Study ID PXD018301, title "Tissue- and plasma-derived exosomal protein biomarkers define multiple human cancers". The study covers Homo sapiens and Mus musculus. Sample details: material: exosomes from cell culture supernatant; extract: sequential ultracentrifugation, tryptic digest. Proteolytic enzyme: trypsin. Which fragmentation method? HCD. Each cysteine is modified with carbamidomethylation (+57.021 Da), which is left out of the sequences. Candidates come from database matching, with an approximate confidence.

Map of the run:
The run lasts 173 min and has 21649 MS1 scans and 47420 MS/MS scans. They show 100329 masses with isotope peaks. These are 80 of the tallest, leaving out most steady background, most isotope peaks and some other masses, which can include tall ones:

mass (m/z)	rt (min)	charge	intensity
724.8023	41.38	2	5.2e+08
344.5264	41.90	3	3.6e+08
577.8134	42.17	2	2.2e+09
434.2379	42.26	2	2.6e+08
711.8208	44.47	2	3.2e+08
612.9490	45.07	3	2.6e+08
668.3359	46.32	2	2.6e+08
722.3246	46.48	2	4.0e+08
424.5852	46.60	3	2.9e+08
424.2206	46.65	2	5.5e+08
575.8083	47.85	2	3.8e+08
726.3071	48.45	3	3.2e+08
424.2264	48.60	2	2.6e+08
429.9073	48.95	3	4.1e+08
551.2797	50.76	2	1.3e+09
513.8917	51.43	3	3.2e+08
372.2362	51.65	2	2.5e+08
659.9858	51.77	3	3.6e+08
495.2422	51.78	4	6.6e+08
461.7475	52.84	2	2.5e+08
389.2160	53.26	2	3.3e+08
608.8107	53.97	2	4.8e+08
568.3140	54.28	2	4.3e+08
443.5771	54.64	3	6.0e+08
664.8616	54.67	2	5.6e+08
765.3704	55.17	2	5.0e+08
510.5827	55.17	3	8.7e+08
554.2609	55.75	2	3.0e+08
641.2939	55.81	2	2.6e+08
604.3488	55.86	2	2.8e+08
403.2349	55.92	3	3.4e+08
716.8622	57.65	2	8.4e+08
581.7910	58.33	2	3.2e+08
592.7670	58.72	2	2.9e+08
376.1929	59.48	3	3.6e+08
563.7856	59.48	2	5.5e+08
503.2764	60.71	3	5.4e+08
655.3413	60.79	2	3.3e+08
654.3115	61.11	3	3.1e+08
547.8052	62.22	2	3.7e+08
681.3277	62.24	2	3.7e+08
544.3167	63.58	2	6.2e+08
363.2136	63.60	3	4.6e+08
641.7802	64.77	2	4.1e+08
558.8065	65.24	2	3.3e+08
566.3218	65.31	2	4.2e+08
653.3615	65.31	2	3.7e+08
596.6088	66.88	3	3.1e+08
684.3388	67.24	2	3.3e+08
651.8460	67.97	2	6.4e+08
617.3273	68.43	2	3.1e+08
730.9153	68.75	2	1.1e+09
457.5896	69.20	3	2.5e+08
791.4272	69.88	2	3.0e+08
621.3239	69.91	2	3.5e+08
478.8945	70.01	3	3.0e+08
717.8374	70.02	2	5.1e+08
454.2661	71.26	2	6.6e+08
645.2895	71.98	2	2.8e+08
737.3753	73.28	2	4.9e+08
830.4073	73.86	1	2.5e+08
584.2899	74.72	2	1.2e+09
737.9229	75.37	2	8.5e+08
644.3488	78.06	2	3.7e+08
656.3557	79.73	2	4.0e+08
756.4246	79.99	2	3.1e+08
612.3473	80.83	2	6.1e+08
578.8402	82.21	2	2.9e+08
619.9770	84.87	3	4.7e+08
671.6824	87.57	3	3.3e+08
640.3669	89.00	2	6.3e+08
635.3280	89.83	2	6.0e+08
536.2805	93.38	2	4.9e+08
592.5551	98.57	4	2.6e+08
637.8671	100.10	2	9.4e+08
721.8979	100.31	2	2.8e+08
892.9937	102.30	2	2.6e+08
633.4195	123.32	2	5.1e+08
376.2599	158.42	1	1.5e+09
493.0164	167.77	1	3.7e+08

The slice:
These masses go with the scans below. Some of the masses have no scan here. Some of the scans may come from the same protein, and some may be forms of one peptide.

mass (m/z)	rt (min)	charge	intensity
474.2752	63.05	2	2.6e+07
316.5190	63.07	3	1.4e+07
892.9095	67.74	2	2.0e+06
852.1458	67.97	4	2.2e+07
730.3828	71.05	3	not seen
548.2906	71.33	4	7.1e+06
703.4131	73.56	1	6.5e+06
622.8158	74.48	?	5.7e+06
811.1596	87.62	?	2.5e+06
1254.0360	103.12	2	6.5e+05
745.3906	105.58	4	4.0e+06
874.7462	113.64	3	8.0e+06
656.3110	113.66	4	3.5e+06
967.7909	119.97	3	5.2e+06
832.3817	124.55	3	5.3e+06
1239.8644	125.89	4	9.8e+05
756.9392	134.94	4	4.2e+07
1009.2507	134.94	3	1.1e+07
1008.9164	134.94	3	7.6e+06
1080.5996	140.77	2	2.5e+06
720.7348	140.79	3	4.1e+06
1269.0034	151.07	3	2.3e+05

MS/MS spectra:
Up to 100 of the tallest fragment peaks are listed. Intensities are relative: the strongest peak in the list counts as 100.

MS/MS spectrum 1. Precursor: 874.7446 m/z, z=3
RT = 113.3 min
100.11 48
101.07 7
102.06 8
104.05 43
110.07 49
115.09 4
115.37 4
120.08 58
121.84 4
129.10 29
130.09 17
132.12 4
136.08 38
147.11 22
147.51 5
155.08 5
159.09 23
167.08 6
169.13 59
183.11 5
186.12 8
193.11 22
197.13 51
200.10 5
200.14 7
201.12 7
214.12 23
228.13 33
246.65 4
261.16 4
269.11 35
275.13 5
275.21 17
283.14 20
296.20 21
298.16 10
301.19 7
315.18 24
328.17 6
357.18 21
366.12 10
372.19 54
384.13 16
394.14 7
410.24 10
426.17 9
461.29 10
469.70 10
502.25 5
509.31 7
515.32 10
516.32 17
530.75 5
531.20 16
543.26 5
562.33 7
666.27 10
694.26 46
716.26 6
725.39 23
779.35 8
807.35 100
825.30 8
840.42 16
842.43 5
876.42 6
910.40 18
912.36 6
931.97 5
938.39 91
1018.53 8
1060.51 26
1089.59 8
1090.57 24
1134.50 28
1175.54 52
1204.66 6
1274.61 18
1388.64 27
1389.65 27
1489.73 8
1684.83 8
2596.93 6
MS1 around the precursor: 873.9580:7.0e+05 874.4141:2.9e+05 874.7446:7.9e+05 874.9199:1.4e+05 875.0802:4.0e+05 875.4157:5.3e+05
Peak assignments:
- imm. F, 120.08
- y9, 1175.54
- imm. H, 110.07
- imm. M, 104.05
- imm. Y, 136.08
- y1-H2O, 129.10
- y11 isotope, 1389.65
- y11, 1388.64
- y8, 1060.51
- y5, 725.39
- imm. W, 159.09
- y1, 147.11
- y10, 1274.61
- y1-NH3, 130.09
- y2, 275.21
- y6, 840.42
- y3, 461.29
- int. DFY, 426.17
- y4, 562.33
- int. MPV, 328.17
- y8^2, 530.75
- b8^2, 502.25
Interpretation: HVDFYIMPVMNVDGYDYTWKK via the M+1 peak (near certain)

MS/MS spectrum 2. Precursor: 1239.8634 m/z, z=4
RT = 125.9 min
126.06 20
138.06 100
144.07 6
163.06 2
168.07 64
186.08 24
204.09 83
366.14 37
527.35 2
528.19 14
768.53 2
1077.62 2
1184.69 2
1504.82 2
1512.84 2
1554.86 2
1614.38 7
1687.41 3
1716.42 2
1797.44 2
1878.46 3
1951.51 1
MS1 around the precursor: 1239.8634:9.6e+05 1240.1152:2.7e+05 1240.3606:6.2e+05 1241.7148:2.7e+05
Peak assignments: none made
Interpretation: no peptide assigned

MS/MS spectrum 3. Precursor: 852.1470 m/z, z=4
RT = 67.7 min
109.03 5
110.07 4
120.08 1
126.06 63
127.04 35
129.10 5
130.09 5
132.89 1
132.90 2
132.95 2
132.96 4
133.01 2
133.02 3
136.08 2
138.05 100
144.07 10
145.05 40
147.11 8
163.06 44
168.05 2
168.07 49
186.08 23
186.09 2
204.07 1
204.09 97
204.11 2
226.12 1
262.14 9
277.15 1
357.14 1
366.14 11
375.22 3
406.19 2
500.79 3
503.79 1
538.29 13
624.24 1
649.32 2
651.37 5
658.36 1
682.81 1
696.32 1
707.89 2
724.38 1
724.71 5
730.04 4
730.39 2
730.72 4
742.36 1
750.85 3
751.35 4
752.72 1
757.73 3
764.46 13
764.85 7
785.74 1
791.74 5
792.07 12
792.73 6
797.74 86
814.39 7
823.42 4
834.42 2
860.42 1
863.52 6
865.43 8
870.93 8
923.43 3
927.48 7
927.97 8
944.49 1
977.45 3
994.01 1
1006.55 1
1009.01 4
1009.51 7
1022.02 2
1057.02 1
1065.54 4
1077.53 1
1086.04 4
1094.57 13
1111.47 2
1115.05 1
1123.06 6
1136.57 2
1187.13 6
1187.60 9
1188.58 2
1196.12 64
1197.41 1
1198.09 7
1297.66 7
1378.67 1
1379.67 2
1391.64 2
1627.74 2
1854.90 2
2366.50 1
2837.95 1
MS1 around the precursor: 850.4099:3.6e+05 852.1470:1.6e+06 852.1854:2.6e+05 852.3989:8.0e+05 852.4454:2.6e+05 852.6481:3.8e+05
Peak assignments:
- HexNAc fragment, 138.05
- HexNAc, 204.09
- Y1^3, 797.74
- Y1^2, 1196.12
- HexNAc-2H2O, 168.07
- HexNAc-H2O, 186.08
- Y0^2, 1094.57
- y6, 764.46
- y4, 538.29
- HexHexNAc, 366.14
- HexNAc fragment, 144.07
- y2, 262.14
- Y2^3, 865.43
- y1, 147.11
- Y2^2, 1297.66
- y7, 863.52
- y1-H2O, 129.10
- y1-NH3, 130.09
- y5, 651.37
- Y0^3, 730.04
- imm. H, 110.07
- y3, 375.22
- y8^2, 500.79
- y12^2, 707.89
- Y2^4, 649.32
- imm. Y, 136.08
- Y3^2, 1378.67
- y16^2, 944.49
- y11^2, 658.36
- int. IY, 277.15
Interpretation: SN(+1216.42)VSRTEVSNNHVLIYLDK via the M+1 peak (very likely)

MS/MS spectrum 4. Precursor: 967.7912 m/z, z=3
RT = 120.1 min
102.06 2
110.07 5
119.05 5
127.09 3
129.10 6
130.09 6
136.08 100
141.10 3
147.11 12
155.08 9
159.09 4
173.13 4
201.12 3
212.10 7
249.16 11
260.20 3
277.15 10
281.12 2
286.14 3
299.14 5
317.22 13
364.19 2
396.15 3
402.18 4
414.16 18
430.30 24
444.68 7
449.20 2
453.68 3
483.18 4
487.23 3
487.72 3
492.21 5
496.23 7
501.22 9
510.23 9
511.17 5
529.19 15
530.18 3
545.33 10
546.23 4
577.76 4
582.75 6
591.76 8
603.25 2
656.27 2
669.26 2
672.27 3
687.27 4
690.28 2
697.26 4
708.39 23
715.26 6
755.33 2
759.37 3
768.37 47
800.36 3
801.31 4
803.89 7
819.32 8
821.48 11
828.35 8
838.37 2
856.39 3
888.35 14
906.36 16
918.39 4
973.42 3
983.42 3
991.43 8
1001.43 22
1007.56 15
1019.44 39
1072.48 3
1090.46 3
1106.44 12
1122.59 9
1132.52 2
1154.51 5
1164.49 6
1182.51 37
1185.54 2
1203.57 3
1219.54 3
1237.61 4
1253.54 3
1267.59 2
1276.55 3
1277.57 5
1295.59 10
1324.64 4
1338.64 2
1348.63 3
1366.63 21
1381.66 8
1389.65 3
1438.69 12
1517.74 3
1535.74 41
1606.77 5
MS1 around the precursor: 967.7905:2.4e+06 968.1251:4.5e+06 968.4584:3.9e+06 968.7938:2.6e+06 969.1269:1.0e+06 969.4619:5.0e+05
Peak assignments:
- imm. Y, 136.08
- y14^2, 768.37
- y14, 1535.74
- b10, 1019.44
- b11, 1182.51
- y4, 430.30
- y6, 708.39
- b10-H2O, 1001.43
- b13, 1366.63
- int. PGGSD, 414.16
- b9, 906.36
- int. PGGSDD, 529.19
- y8, 1007.56
- b9-H2O, 888.35
- y3, 317.22
- y13, 1438.69
- y1, 147.11
- y7, 821.48
- int. LY-CO, 249.16
- b12, 1295.59
- y5, 545.33
- int. LY, 277.15
- int. PG, 155.08
- y9, 1122.59
- b10^2, 510.23
- b10-H2O^2, 501.22
- b11^2, 591.76
- y12, 1381.66
- b8, 819.32
- b9-H2O^2, 444.68
- y15^2, 803.89
- int. PGG, 212.10
- b11-H2O, 1164.49
- y1-H2O, 129.10
- b11-H2O^2, 582.75
- y1-NH3, 130.09
- imm. H, 110.07
- int. PGGS, 299.14
- a11, 1154.51
- y15, 1606.77
- y10, 1237.61
- b8-H2O, 801.31
- y11, 1324.64
- b5, 546.23
- b3, 402.18
- imm. W, 159.09
- int. SL-CO, 173.13
- b13-H2O, 1348.63
- b9^2, 453.68
- int. PG-CO, 127.09
- int. SL, 201.12
- y2, 260.20
- y14-H2O^2, 759.37
- int. DLG, 286.14
- b7-H2O, 672.27
- a13, 1338.64
- b6, 603.25
- a12, 1267.59
- b7, 690.28
- imm. E, 102.06
- int. SLY, 364.19
- int. YDLG, 449.20
Interpretation: YTHGSGSESLYLAPGGSDDWIYDLGIK (near certain)

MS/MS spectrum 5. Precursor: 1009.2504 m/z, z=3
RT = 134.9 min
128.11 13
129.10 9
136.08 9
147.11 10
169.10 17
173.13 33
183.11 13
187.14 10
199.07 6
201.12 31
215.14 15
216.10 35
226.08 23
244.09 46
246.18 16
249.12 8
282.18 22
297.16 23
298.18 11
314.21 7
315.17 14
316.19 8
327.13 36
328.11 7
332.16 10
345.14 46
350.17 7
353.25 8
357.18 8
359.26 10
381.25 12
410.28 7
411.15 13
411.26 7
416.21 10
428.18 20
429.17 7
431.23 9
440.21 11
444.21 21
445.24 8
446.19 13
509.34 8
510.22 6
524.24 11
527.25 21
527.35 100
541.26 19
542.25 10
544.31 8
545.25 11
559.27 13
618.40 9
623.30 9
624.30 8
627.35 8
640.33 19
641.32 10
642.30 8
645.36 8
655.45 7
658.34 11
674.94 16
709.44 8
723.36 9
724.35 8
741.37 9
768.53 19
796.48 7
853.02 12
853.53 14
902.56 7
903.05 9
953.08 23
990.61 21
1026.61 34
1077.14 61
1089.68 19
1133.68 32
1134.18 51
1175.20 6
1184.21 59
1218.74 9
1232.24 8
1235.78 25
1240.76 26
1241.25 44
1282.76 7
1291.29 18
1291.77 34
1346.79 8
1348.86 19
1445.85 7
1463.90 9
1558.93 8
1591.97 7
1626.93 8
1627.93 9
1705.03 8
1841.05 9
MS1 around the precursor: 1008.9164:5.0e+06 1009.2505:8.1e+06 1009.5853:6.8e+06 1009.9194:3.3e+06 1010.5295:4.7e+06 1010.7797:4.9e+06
Peak assignments:
- y5, 527.35
- y19^2, 1077.14
- y21^2, 1184.21
- y20^2 isotope, 1134.18
- int. NE, 244.09
- int. TNE, 345.14
- int. TNE-H2O, 327.13
- int. TN, 216.10
- y18^2, 1026.61
- a2, 173.13
- y20^2, 1133.68
- b2, 201.12
- y11, 1235.78
- y17^2, 953.08
- int. NE-H2O, 226.08
- b3-H2O, 297.16
- int. PAI, 282.18
- b4, 444.21
- b5-H2O, 527.25
- b6-H2O, 640.33
- y7, 768.53
- y12, 1348.86
- int. PA, 169.10
- y12^2, 674.94
- y2, 246.18
- int. TL, 215.14
- y15^2 isotope, 853.53
- b3, 315.17
- b2-H2O, 183.11
- int. TNET, 446.19
- int. PAIV, 381.25
- y15^2, 853.02
- int. TLT-H2O, 298.18
- b6, 658.34
- b5, 545.25
- int. TFT-H2O, 332.16
- a4, 416.21
- y3, 359.26
- b6-NH3, 641.32
- int. TL-CO, 187.14
- y1, 147.11
- y13, 1463.90
- b7-H2O, 741.37
- y1-H2O, 129.10
- y11^2, 618.40
- y24-H2O^2, 1346.79
- int. PVRDLK, 709.44
- int. TF, 249.12
- y15, 1705.03
- int. TLT, 316.19
- int. LQD, 357.18
- y22-NH3^2, 1232.24
- int. TFT, 350.17
- y16^2, 902.56
- y23-NH3^2, 1282.76
- int. LKPA, 410.28
- y14^2, 796.48
- int. TVL, 314.21
- y6, 655.45
- y21-H2O^2, 1175.20
Interpretation: VTNETLTLTFTVLQDIPVRDLKPAIVK via the M+1 peak (near certain)

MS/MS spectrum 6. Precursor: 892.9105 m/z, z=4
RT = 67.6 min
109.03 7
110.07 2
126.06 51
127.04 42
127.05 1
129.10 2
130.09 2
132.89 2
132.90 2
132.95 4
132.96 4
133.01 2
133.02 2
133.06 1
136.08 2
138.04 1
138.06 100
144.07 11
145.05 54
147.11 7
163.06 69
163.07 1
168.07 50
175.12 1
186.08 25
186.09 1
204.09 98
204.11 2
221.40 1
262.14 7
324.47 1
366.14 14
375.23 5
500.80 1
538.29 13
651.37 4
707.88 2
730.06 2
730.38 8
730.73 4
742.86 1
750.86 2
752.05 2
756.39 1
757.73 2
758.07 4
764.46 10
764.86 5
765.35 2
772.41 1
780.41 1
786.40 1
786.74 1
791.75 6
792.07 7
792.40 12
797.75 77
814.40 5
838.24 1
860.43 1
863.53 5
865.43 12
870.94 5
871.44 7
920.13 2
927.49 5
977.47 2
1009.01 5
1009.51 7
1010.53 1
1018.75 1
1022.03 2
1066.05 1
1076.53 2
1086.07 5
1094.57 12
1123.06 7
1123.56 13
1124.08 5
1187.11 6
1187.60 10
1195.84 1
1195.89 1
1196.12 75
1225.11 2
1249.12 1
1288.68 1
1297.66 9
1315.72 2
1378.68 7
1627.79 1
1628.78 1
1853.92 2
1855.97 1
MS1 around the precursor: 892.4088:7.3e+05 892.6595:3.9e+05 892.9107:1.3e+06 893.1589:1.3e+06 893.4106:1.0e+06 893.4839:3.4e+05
Peak assignments:
- HexNAc fragment, 138.06
- HexNAc, 204.09
- Y1^3, 797.75
- Y1^2, 1196.12
- HexNAc-2H2O, 168.07
- HexNAc-H2O, 186.08
- HexHexNAc, 366.14
- y4, 538.29
- Y0^2, 1094.57
- Y2^3, 865.43
- HexNAc fragment, 144.07
- y6, 764.46
- Y2^2, 1297.66
- Y0^3 isotope, 730.38
- Y3^2, 1378.68
- y1, 147.11
- y2, 262.14
- y7, 863.53
- y3, 375.23
- y5, 651.37
- y1-H2O, 129.10
- Y0^3, 730.06
- imm. H, 110.07
- y1-NH3, 130.09
- y12^2, 707.88
- y11, 1315.72
- imm. Y, 136.08
- y13^2, 772.41
- y8^2, 500.80
Interpretation: SN(+1378.48)VSRTEVSNNHVLIYLDK via the M+2 peak (very likely)

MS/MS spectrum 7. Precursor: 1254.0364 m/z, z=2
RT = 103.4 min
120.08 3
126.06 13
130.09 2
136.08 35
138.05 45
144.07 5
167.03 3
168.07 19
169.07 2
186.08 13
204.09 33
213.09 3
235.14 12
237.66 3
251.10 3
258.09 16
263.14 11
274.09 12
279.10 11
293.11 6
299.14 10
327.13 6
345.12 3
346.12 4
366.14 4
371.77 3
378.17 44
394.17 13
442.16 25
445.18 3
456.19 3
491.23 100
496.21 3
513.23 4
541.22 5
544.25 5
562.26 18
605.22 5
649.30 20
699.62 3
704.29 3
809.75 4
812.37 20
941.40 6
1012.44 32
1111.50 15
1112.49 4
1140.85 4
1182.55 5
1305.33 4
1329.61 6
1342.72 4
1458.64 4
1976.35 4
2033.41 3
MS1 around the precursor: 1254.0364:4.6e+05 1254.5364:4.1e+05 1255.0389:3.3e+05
Peak assignments:
- y4, 491.23
- b3, 378.17
- imm. Y, 136.08
- y9, 1012.44
- int. YDY, 442.16
- y7, 812.37
- y6, 649.30
- y5, 562.26
- int. PC, 258.09
- y10, 1111.50
- y3, 394.17
- a2, 235.14
- int. YD, 279.10
- b2, 263.14
- int. YY-CO, 299.14
- y12, 1329.61
- int. YE, 293.11
- int. YY, 327.13
- y8, 941.40
- y11, 1182.55
- int. YDYY, 605.22
- y5-H2O, 544.25
- b4, 541.22
- a4, 513.23
- int. ETD, 346.12
- y13, 1458.64
- imm. F, 120.08
- int. PCS, 345.12
- int. YS, 251.10
- b5, 704.29
- y1-NH3, 130.09
Interpretation: VYDYYETDEFAVAEYSAPCSK (near certain)

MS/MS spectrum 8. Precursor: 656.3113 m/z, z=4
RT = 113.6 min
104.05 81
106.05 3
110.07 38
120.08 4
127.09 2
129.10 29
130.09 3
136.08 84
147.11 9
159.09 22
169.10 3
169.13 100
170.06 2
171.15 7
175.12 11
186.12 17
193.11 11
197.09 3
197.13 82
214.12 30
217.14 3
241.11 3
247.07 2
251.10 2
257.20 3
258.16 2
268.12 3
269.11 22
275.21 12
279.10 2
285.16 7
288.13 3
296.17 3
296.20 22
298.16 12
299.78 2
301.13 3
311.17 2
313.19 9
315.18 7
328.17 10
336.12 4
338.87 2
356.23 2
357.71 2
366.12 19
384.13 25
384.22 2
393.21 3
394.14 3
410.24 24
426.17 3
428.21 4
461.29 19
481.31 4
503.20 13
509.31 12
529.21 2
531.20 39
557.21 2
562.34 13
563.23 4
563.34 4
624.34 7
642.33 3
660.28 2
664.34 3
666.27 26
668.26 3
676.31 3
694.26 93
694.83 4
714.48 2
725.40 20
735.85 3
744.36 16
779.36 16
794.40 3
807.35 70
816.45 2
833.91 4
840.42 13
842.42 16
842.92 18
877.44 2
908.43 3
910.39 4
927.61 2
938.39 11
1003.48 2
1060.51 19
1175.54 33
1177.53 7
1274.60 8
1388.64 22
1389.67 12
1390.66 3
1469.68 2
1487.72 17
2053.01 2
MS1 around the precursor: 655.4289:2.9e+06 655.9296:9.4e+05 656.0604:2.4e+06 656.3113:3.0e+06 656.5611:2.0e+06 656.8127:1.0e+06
Peak assignments:
- imm. Y, 136.08
- imm. M, 104.05
- imm. H, 110.07
- y9, 1175.54
- y1-H2O, 129.10
- y11, 1388.64
- imm. W, 159.09
- y5, 725.40
- y8, 1060.51
- y3, 461.29
- y4, 562.34
- y6, 840.42
- y2, 275.21
- int. MPV, 328.17
- y1, 147.11
- y10, 1274.60
- y11^2, 694.83
- imm. F, 120.08
- int. DGY, 336.12
- b4-H2O^2, 241.11
- int. DFY, 426.17
- y1-NH3, 130.09
- y2-H2O, 257.20
- b8, 1003.48
Interpretation: HVDFYIMPVMNVDGYDYTWKK via the M+1 peak (very likely)

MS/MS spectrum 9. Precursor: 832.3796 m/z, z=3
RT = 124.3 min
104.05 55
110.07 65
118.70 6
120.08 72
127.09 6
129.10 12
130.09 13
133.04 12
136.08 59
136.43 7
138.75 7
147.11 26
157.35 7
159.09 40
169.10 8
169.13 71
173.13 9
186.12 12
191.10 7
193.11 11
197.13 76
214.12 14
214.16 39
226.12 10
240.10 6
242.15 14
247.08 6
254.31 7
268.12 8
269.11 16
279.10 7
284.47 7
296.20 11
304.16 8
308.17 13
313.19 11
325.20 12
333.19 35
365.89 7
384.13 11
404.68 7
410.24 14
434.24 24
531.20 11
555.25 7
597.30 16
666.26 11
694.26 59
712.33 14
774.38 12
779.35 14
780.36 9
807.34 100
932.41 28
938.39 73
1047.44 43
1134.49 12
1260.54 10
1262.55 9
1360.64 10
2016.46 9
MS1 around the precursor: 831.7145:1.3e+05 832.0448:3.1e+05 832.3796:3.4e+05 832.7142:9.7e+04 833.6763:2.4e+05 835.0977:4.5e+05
Peak assignments:
- imm. F, 120.08
- imm. H, 110.07
- imm. Y, 136.08
- imm. M, 104.05
- y8, 1047.44
- imm. W, 159.09
- y2, 333.19
- y7, 932.41
- y1, 147.11
- y3, 434.24
- y4, 597.30
- y5, 712.33
- y1-NH3, 130.09
- y1-H2O, 129.10
Interpretation: HVDFYIMPVMNVDGYDYTWK via the M+2 peak (very likely); or HVDFYIMPVMN(+0.98)VDGYDYTWK via the M+1 peak (long shot)

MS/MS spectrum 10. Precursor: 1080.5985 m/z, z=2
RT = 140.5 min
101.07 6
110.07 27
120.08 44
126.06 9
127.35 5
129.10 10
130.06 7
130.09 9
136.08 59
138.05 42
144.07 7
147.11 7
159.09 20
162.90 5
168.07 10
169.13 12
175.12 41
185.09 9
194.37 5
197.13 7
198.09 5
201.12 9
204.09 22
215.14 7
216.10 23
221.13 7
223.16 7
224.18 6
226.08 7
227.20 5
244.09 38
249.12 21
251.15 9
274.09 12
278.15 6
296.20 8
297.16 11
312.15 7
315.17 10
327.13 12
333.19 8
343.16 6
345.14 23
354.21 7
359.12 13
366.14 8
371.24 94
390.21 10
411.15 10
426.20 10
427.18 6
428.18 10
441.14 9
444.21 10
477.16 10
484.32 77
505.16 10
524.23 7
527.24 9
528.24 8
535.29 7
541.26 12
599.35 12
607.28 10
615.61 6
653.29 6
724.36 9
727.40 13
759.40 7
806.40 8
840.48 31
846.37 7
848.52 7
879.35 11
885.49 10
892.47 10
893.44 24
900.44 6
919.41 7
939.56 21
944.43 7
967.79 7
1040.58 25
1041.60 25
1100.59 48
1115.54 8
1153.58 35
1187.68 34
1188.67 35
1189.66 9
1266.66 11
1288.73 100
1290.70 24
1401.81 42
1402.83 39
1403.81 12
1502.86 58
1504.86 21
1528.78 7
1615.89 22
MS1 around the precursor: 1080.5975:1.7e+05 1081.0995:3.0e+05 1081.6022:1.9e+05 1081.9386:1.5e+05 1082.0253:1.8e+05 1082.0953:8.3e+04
Peak assignments:
- y11, 1288.73
- y3, 371.24
- y4, 484.32
- y13, 1502.86
- imm. F, 120.08
- y12, 1401.81
- y1, 175.12
- y10 isotope, 1188.67
- y10, 1187.68
- y7, 840.48
- int. TNE, 345.14
- y8, 939.56
- y6, 727.40
- int. TNE-H2O, 327.13
- y5, 599.35
- b3-H2O, 297.16
- b4, 444.21
- b3, 315.17
- b4-H2O, 426.20
- b2, 201.12
- b5-H2O, 527.24
- b5-NH3, 528.24
- b7, 759.40
- y3-NH3, 354.21
- imm. Q, 101.07
- b4-NH3, 427.18
Interpretation: VTNETLTLTFTVLQDIPVR (near certain)

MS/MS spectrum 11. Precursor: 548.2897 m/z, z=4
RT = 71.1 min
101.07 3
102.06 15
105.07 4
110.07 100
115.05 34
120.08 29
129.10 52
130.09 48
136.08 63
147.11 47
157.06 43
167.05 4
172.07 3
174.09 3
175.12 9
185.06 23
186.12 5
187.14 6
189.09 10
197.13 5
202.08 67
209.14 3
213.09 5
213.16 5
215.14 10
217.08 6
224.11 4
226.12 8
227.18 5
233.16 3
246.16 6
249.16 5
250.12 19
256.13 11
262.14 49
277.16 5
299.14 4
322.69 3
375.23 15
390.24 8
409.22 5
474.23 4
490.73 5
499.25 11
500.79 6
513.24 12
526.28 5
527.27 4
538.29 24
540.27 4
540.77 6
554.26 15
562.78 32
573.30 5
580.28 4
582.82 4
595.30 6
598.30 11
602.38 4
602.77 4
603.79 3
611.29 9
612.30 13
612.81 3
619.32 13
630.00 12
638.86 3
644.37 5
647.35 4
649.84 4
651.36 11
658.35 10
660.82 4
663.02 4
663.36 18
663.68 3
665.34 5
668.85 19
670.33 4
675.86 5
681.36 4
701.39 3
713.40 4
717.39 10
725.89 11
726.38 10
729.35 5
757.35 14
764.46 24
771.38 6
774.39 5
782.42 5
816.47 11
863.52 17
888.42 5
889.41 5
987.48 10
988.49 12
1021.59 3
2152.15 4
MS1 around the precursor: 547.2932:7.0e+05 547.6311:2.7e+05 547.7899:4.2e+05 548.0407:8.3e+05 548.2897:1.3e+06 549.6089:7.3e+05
Peak assignments:
- imm. H, 110.07
- b2, 202.08
- imm. Y, 136.08
- y1-H2O, 129.10
- y2, 262.14
- y1-NH3, 130.09
- y1, 147.11
- y6, 764.46
- y4, 538.29
- b2-NH3, 185.06
- y7, 863.52
- imm. E, 102.06
- y3, 375.23
- b7-NH3, 757.35
- y16^3, 630.00
- y5, 651.36
- y11^2, 658.35
- int. LIY, 390.24
- y8^2, 500.79
- int. IY-CO, 249.16
- b5-H2O, 526.28
- int. LI, 227.18
- int. VL, 213.16
- int. IY, 277.16
- b7, 774.39
- y11-NH3^2, 649.84
- b5-NH3, 527.27
- b18^3, 681.36
- int. SRTE, 474.23
- y17^3, 663.02
- a2, 174.09
Interpretation: SNVSRTEVSNNHVLIYLDK via the M+2 peak (near certain)

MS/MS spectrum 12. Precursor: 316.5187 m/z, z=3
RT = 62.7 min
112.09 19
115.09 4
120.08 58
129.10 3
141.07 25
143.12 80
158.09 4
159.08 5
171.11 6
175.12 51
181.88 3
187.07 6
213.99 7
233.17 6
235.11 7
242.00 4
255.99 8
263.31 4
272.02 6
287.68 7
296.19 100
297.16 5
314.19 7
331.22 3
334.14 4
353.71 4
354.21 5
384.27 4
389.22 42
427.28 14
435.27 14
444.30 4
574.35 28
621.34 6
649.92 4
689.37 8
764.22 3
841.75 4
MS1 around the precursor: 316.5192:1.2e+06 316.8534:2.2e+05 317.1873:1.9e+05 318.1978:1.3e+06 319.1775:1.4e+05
Peak assignments:
- y4^2, 296.19
- a2, 143.12
- imm. F, 120.08
- y1, 175.12
- y6^2, 389.22
- y4-NH3, 574.35
- imm. R-NH3, 112.09
- y3-NH3, 427.28
- y5-NH3, 689.37
- y2-NH3, 314.19
- y4-NH3^2, 287.68
- int. AD, 187.07
- b2, 171.11
- int. AD-CO, 159.08
- y3, 444.30
- y1-NH3, 158.09
- int. ADF, 334.14
- y5^2, 353.71
- y2, 331.22
Interpretation: AVADFLRR (near certain)

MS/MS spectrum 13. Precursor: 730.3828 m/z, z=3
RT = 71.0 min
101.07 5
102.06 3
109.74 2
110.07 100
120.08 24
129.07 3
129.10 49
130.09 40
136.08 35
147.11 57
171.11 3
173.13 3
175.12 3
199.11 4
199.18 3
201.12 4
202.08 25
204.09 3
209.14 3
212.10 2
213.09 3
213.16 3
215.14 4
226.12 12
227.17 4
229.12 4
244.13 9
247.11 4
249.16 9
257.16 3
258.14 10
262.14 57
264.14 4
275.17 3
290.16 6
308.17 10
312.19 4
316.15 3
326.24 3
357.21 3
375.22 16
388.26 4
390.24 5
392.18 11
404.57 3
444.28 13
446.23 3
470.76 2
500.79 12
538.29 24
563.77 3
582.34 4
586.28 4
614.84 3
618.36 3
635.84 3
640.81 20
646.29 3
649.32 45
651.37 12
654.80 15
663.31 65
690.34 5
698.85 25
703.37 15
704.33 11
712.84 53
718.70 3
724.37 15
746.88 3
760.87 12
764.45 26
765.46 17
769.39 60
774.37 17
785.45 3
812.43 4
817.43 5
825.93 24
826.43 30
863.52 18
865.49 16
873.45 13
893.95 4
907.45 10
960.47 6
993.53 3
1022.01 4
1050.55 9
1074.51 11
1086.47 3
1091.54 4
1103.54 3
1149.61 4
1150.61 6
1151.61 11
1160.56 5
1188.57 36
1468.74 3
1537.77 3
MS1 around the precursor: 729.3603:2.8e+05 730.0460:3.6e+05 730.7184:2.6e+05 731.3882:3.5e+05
Peak assignments:
- imm. H, 110.07
- b12^2, 663.31
- b14^2, 769.39
- y1, 147.11
- y2, 262.14
- b13^2, 712.84
- y1-H2O, 129.10
- y1-NH3, 130.09
- b11, 1188.57
- imm. Y, 136.08
- b15^2 isotope, 826.43
- y6, 764.45
- b2, 202.08
- b15^2, 825.93
- y4, 538.29
- y7, 863.52
- b7, 774.37
- y3, 375.22
- precursor-NH3^3, 724.37
- b12-NH3^2, 654.80
- b8, 873.45
- b14-NH3^2, 760.87
- y5, 651.37
- y8^2, 500.79
- b13-NH3^2, 704.33
- b10, 1074.51
- int. YLD, 392.18
- b16^2, 907.45
- y2-H2O, 244.13
- b9, 960.47
- int. LIY, 390.24
- int. LI, 227.17
- b5-NH3^2, 264.14
- int. EV-CO, 201.12
- b11-NH3^2, 586.28
- int. EV, 229.12
- int. LI-CO, 199.18
- int. EVS, 316.15
- y10^2, 614.84
- b14, 1537.77
- int. VL, 213.16
- int. VLI, 326.24
- y3-H2O, 357.21
- imm. E, 102.06
Interpretation: SNVSRTEVSNNHVLIYLDK via the M+1 peak (near certain)

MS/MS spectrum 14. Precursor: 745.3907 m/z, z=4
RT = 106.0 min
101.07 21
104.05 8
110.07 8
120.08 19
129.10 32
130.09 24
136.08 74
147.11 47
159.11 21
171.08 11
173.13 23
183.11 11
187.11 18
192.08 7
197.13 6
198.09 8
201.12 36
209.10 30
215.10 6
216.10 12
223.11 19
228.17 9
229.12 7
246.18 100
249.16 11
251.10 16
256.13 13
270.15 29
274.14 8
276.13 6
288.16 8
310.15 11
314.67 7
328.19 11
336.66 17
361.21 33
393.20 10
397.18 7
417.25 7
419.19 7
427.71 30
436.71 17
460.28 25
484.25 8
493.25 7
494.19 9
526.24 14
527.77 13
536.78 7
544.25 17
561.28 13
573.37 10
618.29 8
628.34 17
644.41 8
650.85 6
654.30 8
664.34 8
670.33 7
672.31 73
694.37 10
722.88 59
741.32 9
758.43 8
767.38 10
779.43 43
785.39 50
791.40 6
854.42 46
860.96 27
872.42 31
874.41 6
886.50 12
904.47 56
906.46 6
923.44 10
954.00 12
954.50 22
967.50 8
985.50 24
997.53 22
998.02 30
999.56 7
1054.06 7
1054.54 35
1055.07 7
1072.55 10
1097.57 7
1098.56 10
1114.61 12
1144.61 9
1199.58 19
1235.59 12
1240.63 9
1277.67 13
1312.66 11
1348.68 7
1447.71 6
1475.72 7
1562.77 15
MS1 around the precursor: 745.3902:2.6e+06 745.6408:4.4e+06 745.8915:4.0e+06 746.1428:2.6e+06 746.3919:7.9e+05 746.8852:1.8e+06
Peak assignments:
- y2, 246.18
- imm. Y, 136.08
- b6, 672.31
- y14^2, 722.88
- y17^2, 904.47
- b7, 785.39
- y1, 147.11
- b8-H2O, 854.42
- y15^2, 779.43
- int. IS, 201.12
- b10-H2O, 1054.54
- y3, 361.21
- y1-H2O, 129.10
- b8, 872.42
- b2, 209.10
- y19^2 isotope, 998.02
- b8-H2O^2, 427.71
- int. SLS-H2O, 270.15
- y16^2, 860.96
- y4, 460.28
- y1-NH3, 130.09
- int. IS-CO, 173.13
- y18^2 isotope, 954.50
- y19^2, 997.53
- int. SV-CO, 159.11
- imm. Q, 101.07
- int. SY-CO, 223.11
- imm. F, 120.08
- int. SV, 187.11
- b5, 544.25
- b6^2, 336.66
- b8^2, 436.71
- int. SY, 251.10
- b5-H2O, 526.24
- int. PAS, 256.13
- b10-H2O^2, 527.77
- y18^2, 954.00
- b3, 310.15
- int. IS-H2O, 183.11
- int. IVD, 328.19
- b10, 1072.55
- b7-H2O, 767.38
- b7^2, 393.20
- y13^2, 694.37
- b12-H2O, 1240.63
- y11, 1144.61
- y2-H2O, 228.17
- b9-H2O, 967.50
- imm. H, 110.07
- imm. M, 104.05
- b6-H2O, 654.30
- int. SVS, 274.14
- b9-H2O^2, 484.25
- int. SLS, 288.16
- y21^2, 1097.57
- b4, 397.18
- y20^2, 1054.06
- b10^2, 536.78
- y12^2, 650.85
- int. VD, 215.10
- int. FQ, 276.13
Interpretation: AHTSFQISLSVSYIGSRPASNMAIVDVK (near certain)

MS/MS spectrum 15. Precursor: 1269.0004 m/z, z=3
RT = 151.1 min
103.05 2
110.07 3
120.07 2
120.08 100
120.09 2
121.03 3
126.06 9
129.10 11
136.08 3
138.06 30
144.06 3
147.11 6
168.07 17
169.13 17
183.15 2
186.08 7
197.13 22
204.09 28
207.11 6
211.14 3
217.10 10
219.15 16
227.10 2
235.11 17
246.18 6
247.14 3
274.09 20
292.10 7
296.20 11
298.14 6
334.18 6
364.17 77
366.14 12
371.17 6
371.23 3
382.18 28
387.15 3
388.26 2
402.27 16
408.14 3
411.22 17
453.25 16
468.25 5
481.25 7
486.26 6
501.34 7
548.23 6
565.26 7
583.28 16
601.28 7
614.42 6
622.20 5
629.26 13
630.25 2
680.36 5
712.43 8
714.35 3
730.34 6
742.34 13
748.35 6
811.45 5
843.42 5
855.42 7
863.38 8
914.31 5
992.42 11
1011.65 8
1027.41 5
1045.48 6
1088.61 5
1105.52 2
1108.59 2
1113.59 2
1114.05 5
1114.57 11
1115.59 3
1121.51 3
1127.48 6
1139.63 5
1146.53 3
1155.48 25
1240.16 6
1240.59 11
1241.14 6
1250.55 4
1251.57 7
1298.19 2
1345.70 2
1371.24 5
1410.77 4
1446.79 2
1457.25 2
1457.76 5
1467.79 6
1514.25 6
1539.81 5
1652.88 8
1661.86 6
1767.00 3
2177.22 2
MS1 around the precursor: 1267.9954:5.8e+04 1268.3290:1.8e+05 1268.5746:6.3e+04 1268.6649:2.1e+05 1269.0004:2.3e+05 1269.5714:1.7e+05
Peak assignments:
- imm. F, 120.08
- b3-H2O, 364.17
- b3, 382.18
- int. PVVD, 411.22
- b2, 235.11
- y4, 402.27
- a4, 453.25
- y1-H2O, 129.10
- int. VPV, 296.20
- b2-H2O, 217.10
- y10, 1011.65
- y5, 501.34
- b4, 481.25
- int. SFV, 334.18
- y2, 246.18
- y1, 147.11
- int. PEA, 298.14
- y6, 614.42
- a2, 207.11
- y24^2, 1240.16
- y21^2, 1088.61
- int. PVVDG, 468.25
- int. VDGD, 387.15
- imm. H, 110.07
Interpretation: FSFVPVVDGDFLSDTPEALINAGDFHGLQVLVGVVK via the M+3 peak (likely); or FSFVPVVDGDFLSDTPEALIN(+0.98)AGDFHGLQVLVGVVK via the M+2 peak (long shot)

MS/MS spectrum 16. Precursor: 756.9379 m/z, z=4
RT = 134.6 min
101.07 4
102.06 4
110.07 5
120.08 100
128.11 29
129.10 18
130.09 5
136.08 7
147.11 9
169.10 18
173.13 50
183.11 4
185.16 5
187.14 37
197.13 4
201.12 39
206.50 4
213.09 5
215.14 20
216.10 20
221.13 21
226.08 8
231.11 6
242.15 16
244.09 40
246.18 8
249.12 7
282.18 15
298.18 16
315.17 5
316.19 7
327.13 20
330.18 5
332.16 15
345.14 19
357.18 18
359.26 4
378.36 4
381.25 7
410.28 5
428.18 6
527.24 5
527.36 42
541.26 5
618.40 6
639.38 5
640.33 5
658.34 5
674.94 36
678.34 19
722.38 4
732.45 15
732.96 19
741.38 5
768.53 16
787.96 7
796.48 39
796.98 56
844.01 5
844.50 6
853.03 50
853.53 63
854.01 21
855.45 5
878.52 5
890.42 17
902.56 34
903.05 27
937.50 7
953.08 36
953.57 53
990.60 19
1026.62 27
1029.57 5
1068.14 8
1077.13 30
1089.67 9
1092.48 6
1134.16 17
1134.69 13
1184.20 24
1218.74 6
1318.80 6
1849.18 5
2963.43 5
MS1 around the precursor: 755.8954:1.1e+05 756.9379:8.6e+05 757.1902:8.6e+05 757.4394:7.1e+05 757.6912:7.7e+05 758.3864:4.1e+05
Peak assignments:
- imm. F, 120.08
- y15^2 isotope, 853.53
- y14^2 isotope, 796.98
- y15^2, 853.03
- a2, 173.13
- y5, 527.36
- int. NE, 244.09
- b2, 201.12
- y14^2, 796.48
- int. TL-CO, 187.14
- y17^2, 953.08
- y12^2, 674.94
- y16^2, 902.56
- y19^2, 1077.13
- y18^2, 1026.62
- y21^2, 1184.20
- int. TF-CO, 221.13
- int. TN, 216.10
- int. TL, 215.14
- int. TNE-H2O, 327.13
- int. TNE, 345.14
- y1-H2O, 129.10
- int. LQD, 357.18
- int. PA, 169.10
- y7, 768.53
- int. TLT-H2O, 298.18
- int. LQ, 242.15
- y13^2, 732.45
- int. PAI, 282.18
- y1, 147.11
- y2, 246.18
- int. NE-H2O, 226.08
- y19-H2O^2, 1068.14
- int. TLT, 316.19
- y14-NH3^2, 787.96
- int. PAIV, 381.25
- int. TF, 249.12
- y11-NH3, 1218.74
- int. TF-H2O, 231.11
- y11^2, 618.40
- y15-NH3^2, 844.50
- b6, 658.34
- y1-NH3, 130.09
- b6-H2O, 640.33
- b5-H2O, 527.24
- b3, 315.17
- y15-H2O^2, 844.01
- int. LKPA, 410.28
- b7-H2O, 741.38
- b8-NH3, 855.45
- imm. E, 102.06
- imm. Q, 101.07
- int. PV, 197.13
- y3, 359.26
- b2-H2O, 183.11
Interpretation: VTNETLTLTFTVLQDIPVRDLKPAIVK (near certain)

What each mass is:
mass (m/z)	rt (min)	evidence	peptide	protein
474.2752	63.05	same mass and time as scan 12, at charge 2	AVADFLRR	Cpb2
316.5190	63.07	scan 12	AVADFLRR	Cpb2
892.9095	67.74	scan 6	SN(+1378.48)VSRTEVSNNHVLIYLDK via the M+2 peak	A2M of Bos taurus, a contaminant
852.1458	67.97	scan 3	SN(+1216.42)VSRTEVSNNHVLIYLDK via the M+1 peak	A2M of Bos taurus, a contaminant
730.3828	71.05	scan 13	SNVSRTEVSNNHVLIYLDK via the M+1 peak	A2M of Bos taurus, a contaminant
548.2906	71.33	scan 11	SNVSRTEVSNNHVLIYLDK via the M+2 peak	A2M of Bos taurus, a contaminant
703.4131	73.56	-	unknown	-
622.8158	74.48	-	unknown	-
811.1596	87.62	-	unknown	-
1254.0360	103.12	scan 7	VYDYYETDEFAVAEYSAPCSK	A2M of Bos taurus, a contaminant
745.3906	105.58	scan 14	AHTSFQISLSVSYIGSRPASNMAIVDVK	A2M of Bos taurus, a contaminant
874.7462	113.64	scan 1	HVDFYIMPVMNVDGYDYTWKK via the M+1 peak	Cpb2
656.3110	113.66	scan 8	HVDFYIMPVMNVDGYDYTWKK via the M+1 peak	Cpb2
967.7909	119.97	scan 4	YTHGSGSESLYLAPGGSDDWIYDLGIK	Cpb2
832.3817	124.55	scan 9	HVDFYIMPVMNVDGYDYTWK via the M+2 peak	Cpb2
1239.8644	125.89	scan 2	unknown	-
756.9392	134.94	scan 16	VTNETLTLTFTVLQDIPVRDLKPAIVK	A2M of Bos taurus, a contaminant
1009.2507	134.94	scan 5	VTNETLTLTFTVLQDIPVRDLKPAIVK via the M+1 peak	A2M of Bos taurus, a contaminant
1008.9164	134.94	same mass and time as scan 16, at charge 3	VTNETLTLTFTVLQDIPVRDLKPAIVK	A2M of Bos taurus, a contaminant
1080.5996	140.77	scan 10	VTNETLTLTFTVLQDIPVR	A2M of Bos taurus, a contaminant
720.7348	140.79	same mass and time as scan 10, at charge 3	VTNETLTLTFTVLQDIPVR	A2M of Bos taurus, a contaminant
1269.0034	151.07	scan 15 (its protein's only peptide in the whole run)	FSFVPVVDGDFLSDTPEALINAGDFHGLQVLVGVVK via the M+3 peak (uncertain)	ACHE (rests on one peptide)

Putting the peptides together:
- Scans 1, 4, 8, 9 and 12: 4 peptides of Carboxypeptidase B2 (Cpb2, Q9JHH6, Mus musculus). These scans cover residues 213-233, 290-297 and 352-378 of its 422 residues.
- Scans 3, 5, 6, 7, 10, 11, 13, 14 and 16: 5 peptides of Alpha-2-macroglobulin (A2M, Q7SIH1, Bos taurus), a common contaminant. These scans cover residues 1394-1421 and 1439-1505 of its 1510 residues.